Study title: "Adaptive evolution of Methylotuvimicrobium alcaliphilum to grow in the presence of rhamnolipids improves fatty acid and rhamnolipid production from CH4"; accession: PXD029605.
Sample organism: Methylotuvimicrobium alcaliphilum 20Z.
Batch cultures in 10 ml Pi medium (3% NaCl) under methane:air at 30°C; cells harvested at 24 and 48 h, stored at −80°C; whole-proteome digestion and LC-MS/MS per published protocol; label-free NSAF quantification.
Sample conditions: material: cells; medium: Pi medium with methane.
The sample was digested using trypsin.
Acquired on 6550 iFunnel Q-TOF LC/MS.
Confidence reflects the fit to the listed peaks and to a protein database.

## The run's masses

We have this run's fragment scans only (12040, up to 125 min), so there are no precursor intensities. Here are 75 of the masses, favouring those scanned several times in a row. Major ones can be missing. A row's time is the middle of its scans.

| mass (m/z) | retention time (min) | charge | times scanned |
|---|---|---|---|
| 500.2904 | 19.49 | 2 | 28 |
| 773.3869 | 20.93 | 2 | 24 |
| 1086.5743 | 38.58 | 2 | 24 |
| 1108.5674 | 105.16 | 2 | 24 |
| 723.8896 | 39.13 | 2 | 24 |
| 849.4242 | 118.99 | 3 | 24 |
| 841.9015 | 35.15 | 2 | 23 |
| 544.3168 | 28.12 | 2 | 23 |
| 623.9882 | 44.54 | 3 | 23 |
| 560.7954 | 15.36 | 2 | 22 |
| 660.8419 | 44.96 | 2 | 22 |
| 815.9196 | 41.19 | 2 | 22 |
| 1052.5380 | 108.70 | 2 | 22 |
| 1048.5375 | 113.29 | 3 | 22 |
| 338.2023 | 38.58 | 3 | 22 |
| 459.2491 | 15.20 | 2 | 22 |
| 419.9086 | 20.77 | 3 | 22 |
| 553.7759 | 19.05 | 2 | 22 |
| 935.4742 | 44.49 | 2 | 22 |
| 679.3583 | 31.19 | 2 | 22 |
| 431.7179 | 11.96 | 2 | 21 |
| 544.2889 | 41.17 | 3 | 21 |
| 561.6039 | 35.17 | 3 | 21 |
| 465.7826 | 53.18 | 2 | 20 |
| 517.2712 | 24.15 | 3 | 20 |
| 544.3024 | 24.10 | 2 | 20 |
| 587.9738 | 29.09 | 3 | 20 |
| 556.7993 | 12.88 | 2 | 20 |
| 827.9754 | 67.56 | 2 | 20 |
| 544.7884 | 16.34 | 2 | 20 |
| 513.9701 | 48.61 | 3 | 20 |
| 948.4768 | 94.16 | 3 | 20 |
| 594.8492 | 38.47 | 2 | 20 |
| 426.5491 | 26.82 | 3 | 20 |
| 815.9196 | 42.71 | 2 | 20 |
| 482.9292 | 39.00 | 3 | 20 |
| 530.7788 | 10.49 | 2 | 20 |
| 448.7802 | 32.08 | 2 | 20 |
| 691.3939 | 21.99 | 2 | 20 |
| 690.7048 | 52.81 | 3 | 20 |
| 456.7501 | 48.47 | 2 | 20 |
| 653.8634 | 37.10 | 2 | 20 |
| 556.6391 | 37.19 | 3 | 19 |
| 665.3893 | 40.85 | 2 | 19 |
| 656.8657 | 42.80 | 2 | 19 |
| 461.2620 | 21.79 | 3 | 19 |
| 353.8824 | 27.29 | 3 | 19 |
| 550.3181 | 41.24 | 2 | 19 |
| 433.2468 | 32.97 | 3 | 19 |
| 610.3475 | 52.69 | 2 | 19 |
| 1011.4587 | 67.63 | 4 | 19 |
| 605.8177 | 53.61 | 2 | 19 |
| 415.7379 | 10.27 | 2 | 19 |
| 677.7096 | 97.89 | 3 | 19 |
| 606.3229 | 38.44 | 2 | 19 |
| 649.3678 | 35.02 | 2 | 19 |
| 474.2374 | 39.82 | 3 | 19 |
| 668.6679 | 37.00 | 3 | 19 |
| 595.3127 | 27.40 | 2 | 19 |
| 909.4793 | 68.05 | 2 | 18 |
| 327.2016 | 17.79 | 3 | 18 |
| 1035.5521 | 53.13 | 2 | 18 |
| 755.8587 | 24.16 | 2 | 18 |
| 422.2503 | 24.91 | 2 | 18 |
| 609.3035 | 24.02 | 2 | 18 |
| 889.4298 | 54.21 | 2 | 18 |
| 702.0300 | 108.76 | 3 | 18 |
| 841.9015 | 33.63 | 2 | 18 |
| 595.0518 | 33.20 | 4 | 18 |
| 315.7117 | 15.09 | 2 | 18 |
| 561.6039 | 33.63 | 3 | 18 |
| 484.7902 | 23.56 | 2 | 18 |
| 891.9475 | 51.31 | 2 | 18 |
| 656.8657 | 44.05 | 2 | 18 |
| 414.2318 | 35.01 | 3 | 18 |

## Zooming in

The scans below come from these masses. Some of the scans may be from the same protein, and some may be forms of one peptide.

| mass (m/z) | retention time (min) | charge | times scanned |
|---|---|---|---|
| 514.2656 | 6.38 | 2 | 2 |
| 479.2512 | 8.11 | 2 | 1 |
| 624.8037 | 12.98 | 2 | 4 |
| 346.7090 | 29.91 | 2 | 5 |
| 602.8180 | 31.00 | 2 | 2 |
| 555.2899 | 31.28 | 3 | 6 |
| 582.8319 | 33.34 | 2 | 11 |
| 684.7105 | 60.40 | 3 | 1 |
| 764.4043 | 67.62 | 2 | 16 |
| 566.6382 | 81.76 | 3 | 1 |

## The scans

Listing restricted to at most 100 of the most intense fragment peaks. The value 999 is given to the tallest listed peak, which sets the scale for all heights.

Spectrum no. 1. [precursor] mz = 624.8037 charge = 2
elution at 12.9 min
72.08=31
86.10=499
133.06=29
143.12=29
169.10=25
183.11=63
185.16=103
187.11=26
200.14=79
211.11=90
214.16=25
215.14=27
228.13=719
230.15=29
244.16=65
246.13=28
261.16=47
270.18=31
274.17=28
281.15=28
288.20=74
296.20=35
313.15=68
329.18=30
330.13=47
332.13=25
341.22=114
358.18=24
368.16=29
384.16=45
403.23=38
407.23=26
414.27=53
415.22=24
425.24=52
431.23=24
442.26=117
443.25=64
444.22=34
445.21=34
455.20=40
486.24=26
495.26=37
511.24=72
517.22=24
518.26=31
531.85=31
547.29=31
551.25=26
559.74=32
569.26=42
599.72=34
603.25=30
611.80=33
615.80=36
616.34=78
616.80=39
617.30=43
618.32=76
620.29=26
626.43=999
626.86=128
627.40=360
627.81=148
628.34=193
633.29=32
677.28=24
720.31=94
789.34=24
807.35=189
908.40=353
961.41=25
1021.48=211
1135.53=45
What each peak is:
288.20: y2+
403.23: y3+
518.26: y4+
633.29: y5+
720.31: y6+
807.35: y7+
908.40: y8+
1021.48: y9+
511.24: y9++
1135.53: y10+
228.13: b2+
341.22: b3+
442.26: b4+
616.34: b6+
961.41: b9+
789.34: y7-H2O+
559.74: y10-NH3++
211.11: b2-NH3+
425.24: b4-NH3+
200.14: a2+
615.80: precursor-H2O++
215.14: internal IT
329.18: internal NIT
86.10: imm L/I
Interpretation: INITSSDDDLR [0.99]
Protein: HEAT repeat domain-containing protein (MEALZ_2912, G4T147)

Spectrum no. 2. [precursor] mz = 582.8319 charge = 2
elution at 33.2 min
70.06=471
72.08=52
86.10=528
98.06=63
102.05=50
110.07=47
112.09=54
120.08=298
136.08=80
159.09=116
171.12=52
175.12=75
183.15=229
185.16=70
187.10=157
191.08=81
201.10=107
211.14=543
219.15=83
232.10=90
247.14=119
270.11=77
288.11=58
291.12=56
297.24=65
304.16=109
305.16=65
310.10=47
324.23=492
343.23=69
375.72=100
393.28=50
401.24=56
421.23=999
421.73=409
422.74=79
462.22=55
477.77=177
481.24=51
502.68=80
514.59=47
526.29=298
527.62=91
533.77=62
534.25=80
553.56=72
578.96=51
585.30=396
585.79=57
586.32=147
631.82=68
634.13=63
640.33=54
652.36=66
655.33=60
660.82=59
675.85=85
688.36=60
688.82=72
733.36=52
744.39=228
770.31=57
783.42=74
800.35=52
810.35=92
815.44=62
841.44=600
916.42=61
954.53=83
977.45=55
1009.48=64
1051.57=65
What each peak is:
175.12: y1+
304.16: y2+
534.25: y4+
744.39: y6+
841.44: y7+
421.23: y7++
954.53: y8+
477.77: y8++
1051.57: y9+
526.29: y9++
211.14: b2+
324.23: b3+
183.15: a2+
86.10: imm L/I
102.05: imm E
112.09: imm R-NH3
Interpretation: IPLPPLTEER [0.99]
Protein: Ribosome-recycling factor (frr, G4T1V1)

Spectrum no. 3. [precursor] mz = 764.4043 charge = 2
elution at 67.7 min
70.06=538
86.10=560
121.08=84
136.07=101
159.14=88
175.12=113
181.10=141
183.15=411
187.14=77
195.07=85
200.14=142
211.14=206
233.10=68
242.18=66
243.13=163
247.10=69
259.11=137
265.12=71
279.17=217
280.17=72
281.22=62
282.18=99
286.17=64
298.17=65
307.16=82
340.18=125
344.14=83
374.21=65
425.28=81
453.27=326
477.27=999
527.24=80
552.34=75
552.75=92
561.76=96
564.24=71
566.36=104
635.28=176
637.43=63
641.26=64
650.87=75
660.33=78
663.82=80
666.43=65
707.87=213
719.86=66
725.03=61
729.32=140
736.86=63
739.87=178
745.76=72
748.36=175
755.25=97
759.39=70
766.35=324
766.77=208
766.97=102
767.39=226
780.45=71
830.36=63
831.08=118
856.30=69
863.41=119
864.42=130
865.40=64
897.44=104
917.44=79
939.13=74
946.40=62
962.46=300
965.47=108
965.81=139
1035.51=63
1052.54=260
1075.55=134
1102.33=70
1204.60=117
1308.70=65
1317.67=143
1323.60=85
What each peak is:
175.12: y1+
564.24: y4+
635.28: y5+
748.36: y6+
863.41: y7+
962.46: y8+
1075.55: y9+
1204.60: y10+
1317.67: y11+
707.87: y12++
211.14: b2+
453.27: b4+
566.36: b5+
780.45: b7+
183.15: a2+
425.28: a4+
552.34: internal PLELV
70.06: imm P
86.10: imm L/I
Interpretation: IPLELVDIAEEMR [0.99]
Protein: Aspartate--tRNA(Asp/Asn) ligase (aspS, G4STG5)

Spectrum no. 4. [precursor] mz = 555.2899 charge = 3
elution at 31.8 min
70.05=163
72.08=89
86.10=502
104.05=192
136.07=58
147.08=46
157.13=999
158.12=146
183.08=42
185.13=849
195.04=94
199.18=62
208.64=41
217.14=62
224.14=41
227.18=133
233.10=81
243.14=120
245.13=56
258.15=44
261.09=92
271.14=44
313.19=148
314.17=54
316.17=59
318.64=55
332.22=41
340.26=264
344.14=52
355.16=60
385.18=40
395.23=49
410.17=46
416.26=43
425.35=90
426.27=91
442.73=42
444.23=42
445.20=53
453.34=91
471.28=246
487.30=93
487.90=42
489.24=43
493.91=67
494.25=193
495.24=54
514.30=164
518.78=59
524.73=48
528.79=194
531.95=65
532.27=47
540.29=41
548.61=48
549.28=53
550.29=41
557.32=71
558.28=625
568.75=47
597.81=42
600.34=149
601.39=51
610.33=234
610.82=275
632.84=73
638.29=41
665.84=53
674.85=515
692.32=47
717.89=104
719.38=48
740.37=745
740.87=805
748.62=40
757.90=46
What each peak is:
471.28: y8++
528.79: y9++
610.33: y10++
674.85: y11++
740.37: y12++
493.91: y12+++
185.13: b2+
316.17: b3+
445.20: b4+
665.84: y11-H2O++
157.13: a2+
549.28: precursor-H2O+++
217.14: internal LM-CO
245.13: internal LM
261.09: internal ME
314.17: internal EAL
86.10: imm L/I
104.05: imm M
136.07: imm Y
740.87: y12++ iso1
Interpretation: ALMEYDEALRPSLR [0.90]
Protein: Small ribosomal subunit protein uS9 (rpsI, G4SUE8)

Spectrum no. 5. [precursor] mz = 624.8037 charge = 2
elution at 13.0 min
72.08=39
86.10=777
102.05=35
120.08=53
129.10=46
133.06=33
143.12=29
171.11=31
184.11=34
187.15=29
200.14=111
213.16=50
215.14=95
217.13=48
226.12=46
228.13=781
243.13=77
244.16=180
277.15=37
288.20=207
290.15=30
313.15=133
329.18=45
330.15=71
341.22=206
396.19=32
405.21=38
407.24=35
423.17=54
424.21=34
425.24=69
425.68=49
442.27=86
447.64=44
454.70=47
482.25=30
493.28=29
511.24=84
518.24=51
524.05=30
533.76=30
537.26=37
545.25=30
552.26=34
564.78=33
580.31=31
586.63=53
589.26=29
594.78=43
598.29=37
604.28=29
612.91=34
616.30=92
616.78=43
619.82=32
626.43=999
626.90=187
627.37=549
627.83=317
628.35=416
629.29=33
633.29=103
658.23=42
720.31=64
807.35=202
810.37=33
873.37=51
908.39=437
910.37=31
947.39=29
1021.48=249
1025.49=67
The same precursor as scan 1 and at about the same time. Recurring here: scan 1's b3+, b4+, y2+, y6+, y7+, y8+, y9+ and y9++.
What each peak is:
288.20: y2+
720.31: y6+
807.35: y7+
908.39: y8+
454.70: y8++
1021.48: y9+
511.24: y9++
228.13: b2+
341.22: b3+
442.27: b4+
425.24: b4-NH3+
200.14: a2+
215.14: internal IT
86.10: imm L/I
Interpretation: INITSSDDDLR [0.99]
Protein: HEAT repeat domain-containing protein (MEALZ_2912, G4T147)

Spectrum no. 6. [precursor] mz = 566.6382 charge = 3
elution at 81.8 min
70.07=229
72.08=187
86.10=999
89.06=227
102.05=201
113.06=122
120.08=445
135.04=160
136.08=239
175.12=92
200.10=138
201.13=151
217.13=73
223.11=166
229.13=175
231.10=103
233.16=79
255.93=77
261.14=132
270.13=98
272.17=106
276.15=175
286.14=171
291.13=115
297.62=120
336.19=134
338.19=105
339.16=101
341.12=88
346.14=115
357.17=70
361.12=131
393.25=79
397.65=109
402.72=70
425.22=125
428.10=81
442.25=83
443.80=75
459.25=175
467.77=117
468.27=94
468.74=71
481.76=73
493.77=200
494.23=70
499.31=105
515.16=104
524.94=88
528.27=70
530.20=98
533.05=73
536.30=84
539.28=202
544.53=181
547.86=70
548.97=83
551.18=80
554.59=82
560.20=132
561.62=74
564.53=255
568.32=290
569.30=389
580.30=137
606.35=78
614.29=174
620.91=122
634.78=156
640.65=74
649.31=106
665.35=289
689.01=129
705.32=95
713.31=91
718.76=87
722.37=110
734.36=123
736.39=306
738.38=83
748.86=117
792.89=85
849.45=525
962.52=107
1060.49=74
What each peak is:
276.15: y2+
536.30: y4+
665.35: y5+
736.39: y6+
606.35: b5+
849.45: b7+
425.22: b7++
962.52: b8+
481.76: b8++
102.05: a1+
86.10: imm L/I
120.08: imm F
Interpretation: ELHLLENLAELFEK [0.90]
Protein: Uncharacterized protein (MEALZ_0583, G4SZZ0)

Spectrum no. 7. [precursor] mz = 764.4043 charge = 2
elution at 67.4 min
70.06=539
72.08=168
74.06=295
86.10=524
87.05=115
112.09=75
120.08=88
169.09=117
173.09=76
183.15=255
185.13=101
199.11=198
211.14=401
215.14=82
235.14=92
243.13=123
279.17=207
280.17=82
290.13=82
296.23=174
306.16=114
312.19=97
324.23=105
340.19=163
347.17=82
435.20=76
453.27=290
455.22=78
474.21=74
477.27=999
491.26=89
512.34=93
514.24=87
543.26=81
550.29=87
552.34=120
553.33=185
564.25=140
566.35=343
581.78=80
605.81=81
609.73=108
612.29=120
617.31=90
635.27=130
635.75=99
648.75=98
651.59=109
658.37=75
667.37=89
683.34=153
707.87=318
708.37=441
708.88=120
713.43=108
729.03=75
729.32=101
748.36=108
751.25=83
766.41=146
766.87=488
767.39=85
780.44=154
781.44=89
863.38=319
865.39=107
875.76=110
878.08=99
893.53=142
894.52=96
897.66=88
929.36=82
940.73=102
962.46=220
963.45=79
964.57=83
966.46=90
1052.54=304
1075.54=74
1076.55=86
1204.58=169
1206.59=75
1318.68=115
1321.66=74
The same precursor as scan 3 and at about the same time. The peaks in common include scan 3's b5+, b7+, y5+, y6+, y8+, y9+, y10+ and y12++.
What each peak is:
306.16: y2+
435.20: y3+
635.27: y5+
748.36: y6+
863.38: y7+
962.46: y8+
1075.54: y9+
1204.58: y10+
707.87: y12++
211.14: b2+
324.23: b3+
453.27: b4+
566.35: b5+
780.44: b7+
893.53: b8+
964.57: b9+
183.15: a2+
296.23: a3+
340.19: internal PLE
552.34: internal PLELV
667.37: internal PLELVD
70.06: imm P
72.08: imm V
86.10: imm L/I
112.09: imm R-NH3
708.37: y12++ iso1
1076.55: y9+ iso1
Interpretation: IPLELVDIAEEMR [0.99]
Protein: Aspartate--tRNA(Asp/Asn) ligase (aspS, G4STG5)

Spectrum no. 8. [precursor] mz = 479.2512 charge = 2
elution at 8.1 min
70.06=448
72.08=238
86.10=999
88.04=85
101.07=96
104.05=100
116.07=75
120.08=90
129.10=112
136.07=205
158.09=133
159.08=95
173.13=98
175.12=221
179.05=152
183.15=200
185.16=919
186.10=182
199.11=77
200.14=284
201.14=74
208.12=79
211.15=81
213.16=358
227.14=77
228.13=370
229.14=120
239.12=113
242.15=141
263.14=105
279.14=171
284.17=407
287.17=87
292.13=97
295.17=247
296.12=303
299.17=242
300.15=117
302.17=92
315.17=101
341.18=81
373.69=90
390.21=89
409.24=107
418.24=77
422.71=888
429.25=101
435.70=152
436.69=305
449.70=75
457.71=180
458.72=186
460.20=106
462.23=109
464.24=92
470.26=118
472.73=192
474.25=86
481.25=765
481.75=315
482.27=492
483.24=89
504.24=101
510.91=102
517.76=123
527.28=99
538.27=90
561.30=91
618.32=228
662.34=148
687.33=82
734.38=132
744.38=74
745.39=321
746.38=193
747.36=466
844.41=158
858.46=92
What each peak is:
175.12: y1+
561.30: y5+
618.32: y6+
747.36: y7+
844.41: y8+
422.71: y8++
158.09: y1-NH3+
183.15: a2+
300.15: internal GEL
70.06: imm P
86.10: imm L/I
Interpretation: LPEGGELSR [0.99]
Protein: Aspartate--tRNA(Asp/Asn) ligase (aspS, G4STG5)

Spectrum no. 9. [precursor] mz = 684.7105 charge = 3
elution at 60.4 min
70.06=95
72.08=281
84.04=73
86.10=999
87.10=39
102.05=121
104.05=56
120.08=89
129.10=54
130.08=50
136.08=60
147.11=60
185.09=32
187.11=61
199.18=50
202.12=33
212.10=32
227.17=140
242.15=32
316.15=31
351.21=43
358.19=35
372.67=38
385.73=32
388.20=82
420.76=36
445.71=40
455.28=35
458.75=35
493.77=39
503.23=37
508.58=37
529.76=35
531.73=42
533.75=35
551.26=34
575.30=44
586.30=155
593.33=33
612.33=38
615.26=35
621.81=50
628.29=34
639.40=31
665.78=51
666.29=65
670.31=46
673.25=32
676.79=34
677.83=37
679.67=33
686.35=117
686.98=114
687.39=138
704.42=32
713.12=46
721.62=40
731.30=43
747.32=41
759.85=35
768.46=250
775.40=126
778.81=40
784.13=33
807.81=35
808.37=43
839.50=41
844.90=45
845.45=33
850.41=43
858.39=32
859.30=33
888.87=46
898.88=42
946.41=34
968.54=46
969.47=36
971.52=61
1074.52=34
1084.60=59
What each peak is:
147.11: y1+
768.46: y7+
839.50: y8+
968.54: y9+
227.17: b2+
971.52: b9+
1084.60: b10+
129.10: y1-H2O+
130.08: y1-NH3+
199.18: a2+
185.09: internal SP
212.10: internal PN
70.06: imm P
72.08: imm V
84.04: imm E-H2O
86.10: imm L/I
102.05: imm E
120.08: imm F
87.10: imm L/I iso1
Interpretation: LIIESPNFGIEAPVNPITK [0.90]
Protein: Uncharacterized protein (MEALZ_0583, G4SZZ0)

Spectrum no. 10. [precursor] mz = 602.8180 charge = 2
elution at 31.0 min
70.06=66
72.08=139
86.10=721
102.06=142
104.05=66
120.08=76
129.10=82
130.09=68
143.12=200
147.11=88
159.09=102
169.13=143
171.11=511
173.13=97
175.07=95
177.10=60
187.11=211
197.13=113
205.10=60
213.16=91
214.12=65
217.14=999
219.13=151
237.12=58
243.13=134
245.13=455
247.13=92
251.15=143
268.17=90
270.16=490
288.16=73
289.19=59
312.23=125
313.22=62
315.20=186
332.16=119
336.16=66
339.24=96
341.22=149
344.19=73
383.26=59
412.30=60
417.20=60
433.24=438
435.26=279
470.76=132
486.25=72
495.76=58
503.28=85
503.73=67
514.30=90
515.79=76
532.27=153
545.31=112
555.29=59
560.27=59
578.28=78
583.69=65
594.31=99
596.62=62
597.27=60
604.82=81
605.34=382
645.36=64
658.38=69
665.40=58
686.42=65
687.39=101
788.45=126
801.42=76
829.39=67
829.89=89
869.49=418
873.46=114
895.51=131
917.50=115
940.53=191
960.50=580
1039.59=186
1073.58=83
What each peak is:
147.11: y1+
289.19: y3+
532.27: y5+
645.36: y6+
873.46: y8+
960.50: y9+
1073.58: y10+
245.13: b2+
332.16: b3+
560.27: b5+
801.42: b7+
129.10: y1-H2O+
130.09: y1-NH3+
217.14: a2+
594.31: precursor-NH3++
86.10: imm L/I
104.05: imm M
Interpretation: MISDILQDAAK [0.90]
Protein: Ribosome-recycling factor (frr, G4T1V1)

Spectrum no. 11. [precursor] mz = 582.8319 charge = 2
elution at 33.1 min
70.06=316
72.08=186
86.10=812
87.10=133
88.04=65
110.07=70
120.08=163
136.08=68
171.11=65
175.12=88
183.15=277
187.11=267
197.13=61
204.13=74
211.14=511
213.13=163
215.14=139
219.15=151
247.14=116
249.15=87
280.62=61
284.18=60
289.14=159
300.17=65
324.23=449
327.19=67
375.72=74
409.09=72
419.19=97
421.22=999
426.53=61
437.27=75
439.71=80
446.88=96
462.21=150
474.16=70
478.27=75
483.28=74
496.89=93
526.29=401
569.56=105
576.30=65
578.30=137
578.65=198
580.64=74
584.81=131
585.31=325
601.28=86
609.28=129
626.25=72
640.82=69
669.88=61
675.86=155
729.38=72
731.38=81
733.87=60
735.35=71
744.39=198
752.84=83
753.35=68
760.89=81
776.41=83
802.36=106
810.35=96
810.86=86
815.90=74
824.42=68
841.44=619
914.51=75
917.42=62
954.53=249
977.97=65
The same precursor as scan 2 and at about the same time. Shared peaks include scan 2's b2+, b3+, y1+, y6+, y7+, y7++, y8+ and y9++.
What each peak is:
175.12: y1+
744.39: y6+
841.44: y7+
421.22: y7++
954.53: y8+
526.29: y9++
211.14: b2+
324.23: b3+
824.42: y7-NH3+
183.15: a2+
197.13: internal LT-H2O
215.14: internal LT
70.06: imm P
86.10: imm L/I
87.10: imm L/I iso1
Interpretation: IPLPPLTEER [0.99]
Protein: Ribosome-recycling factor (frr, G4T1V1)

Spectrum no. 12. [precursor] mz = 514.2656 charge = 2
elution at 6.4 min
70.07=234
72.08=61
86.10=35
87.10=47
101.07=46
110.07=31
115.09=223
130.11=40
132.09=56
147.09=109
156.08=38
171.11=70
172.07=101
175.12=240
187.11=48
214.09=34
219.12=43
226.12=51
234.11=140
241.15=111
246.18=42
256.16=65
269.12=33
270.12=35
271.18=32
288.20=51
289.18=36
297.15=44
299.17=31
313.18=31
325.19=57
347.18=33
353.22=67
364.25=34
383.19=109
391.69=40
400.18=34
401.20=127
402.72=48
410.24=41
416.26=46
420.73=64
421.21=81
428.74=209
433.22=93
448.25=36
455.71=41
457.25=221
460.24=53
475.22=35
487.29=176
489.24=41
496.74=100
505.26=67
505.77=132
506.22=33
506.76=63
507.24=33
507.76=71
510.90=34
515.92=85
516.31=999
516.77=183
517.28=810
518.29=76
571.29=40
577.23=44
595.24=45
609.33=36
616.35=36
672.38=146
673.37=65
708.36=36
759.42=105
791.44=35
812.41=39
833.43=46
What each peak is:
175.12: y1+
288.20: y2+
416.26: y4+
487.29: y5+
672.38: y7+
759.42: y8+
428.74: y9++
457.25: y10++
172.07: b3+
269.12: b4+
271.18: y2-NH3+
448.25: y10-H2O++
595.24: b8-NH3+
505.26: precursor-H2O++
70.07: imm P
86.10: imm L/I
101.07: imm Q
Interpretation: GGGPSGQAGAIR [0.99]
Protein: Small ribosomal subunit protein uS9 (rpsI, G4SUE8)

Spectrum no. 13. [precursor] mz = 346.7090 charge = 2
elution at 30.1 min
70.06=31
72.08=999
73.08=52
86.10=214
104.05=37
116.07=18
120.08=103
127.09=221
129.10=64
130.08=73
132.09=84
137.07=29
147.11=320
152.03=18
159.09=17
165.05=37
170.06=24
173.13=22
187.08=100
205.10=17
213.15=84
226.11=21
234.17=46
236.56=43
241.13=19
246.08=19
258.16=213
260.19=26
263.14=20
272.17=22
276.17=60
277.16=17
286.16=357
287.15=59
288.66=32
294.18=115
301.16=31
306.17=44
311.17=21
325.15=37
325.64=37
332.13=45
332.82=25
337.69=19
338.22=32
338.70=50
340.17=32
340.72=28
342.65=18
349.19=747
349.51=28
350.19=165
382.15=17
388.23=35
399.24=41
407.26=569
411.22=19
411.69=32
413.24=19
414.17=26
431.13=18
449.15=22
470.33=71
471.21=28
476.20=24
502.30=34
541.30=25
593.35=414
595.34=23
What each peak is: -
Interpretation: unassigned

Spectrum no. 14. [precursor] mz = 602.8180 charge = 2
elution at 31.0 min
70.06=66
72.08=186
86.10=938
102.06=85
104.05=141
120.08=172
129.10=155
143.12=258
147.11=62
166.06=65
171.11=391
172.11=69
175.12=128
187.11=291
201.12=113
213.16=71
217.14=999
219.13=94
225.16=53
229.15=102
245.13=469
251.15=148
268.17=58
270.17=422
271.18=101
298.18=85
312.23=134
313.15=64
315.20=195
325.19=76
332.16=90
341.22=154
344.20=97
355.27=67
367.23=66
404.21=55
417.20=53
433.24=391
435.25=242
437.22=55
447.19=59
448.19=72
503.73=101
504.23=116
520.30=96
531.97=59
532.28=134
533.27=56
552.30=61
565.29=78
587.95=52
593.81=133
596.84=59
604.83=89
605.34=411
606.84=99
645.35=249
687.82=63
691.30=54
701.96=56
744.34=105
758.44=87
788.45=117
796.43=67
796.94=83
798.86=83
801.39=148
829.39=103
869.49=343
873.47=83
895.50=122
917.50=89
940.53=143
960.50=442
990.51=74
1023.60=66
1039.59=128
Same precursor as scan 10 and at about the same time. The peaks in common include scan 10's b2+, b3+, y1+, y5+, y6+, y8+ and y9+.
What each peak is:
147.11: y1+
404.21: y4+
532.28: y5+
645.35: y6+
758.44: y7+
873.47: y8+
960.50: y9+
245.13: b2+
332.16: b3+
447.19: b4+
129.10: y1-H2O+
201.12: y2-NH3+
217.14: a2+
593.81: precursor-H2O++
86.10: imm L/I
104.05: imm M
Interpretation: MISDILQDAAK [0.90]
Protein: Ribosome-recycling factor (frr, G4T1V1)

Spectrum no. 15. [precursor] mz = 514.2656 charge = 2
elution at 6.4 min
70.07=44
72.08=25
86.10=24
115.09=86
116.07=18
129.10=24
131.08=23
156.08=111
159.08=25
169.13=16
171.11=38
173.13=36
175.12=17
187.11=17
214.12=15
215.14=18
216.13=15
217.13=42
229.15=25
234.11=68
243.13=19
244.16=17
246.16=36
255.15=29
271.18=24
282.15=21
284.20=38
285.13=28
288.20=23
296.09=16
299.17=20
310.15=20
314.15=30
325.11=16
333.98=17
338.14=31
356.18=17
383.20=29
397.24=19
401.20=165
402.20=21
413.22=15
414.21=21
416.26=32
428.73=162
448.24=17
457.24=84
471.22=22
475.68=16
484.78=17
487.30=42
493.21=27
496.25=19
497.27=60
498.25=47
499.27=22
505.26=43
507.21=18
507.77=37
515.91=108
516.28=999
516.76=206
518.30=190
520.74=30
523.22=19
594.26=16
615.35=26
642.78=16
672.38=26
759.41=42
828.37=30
Same precursor as scan 12 and at about the same time. The peaks in common include scan 12's y1+, y2+, y4+, y5+, y7+, y8+, y9++ and y10++.
What each peak is:
175.12: y1+
288.20: y2+
416.26: y4+
487.30: y5+
615.35: y6+
672.38: y7+
759.41: y8+
428.73: y9++
457.24: y10++
271.18: y2-NH3+
448.24: y10-H2O++
338.14: b5-H2O+
523.22: b7-H2O+
594.26: b8-H2O+
505.26: precursor-H2O++
70.07: imm P
86.10: imm L/I
Interpretation: GGGPSGQAGAIR [0.99]
Protein: Small ribosomal subunit protein uS9 (rpsI, G4SUE8)

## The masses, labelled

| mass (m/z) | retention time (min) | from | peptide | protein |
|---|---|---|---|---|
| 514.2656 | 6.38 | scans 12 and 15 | GGGPSGQAGAIR | rpsI |
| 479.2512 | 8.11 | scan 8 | LPEGGELSR | aspS |
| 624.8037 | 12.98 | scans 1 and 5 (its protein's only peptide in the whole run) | INITSSDDDLR | HEAT repeat domain-containing protein (G4T147) (rests on one peptide) |
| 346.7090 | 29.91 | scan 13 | unassigned | - |
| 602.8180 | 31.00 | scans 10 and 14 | MISDILQDAAK | frr |
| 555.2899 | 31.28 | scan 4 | ALMEYDEALRPSLR | rpsI |
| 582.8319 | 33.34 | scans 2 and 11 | IPLPPLTEER | frr |
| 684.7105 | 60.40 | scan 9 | LIIESPNFGIEAPVNPITK | Uncharacterized protein (G4SZZ0) |
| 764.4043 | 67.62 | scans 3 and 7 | IPLELVDIAEEMR | aspS |
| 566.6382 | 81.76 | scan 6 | ELHLLENLAELFEK | Uncharacterized protein (G4SZZ0) |

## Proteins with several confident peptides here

- Scans 2, 10, 11 and 14: 2 peptides of Ribosome-recycling factor (frr, G4T1V1). These scans cover residues 1-11 and 100-109 of its 185 residues.
- Scans 3, 7 and 8: 2 peptides of Aspartate--tRNA(Asp/Asn) ligase (aspS, G4STG5). These scans cover residues 291-303 and 326-334 of its 596 residues.
- Scans 4, 12 and 15: 2 peptides of Small ribosomal subunit protein uS9 (rpsI, G4SUE8). These scans cover residues 69-80 and 86-99 of its 130 residues.
- Scans 6 and 9: 2 peptides of Uncharacterized protein (MEALZ_0583, G4SZZ0). These scans cover residues 174-192 and 402-415 of its 479 residues.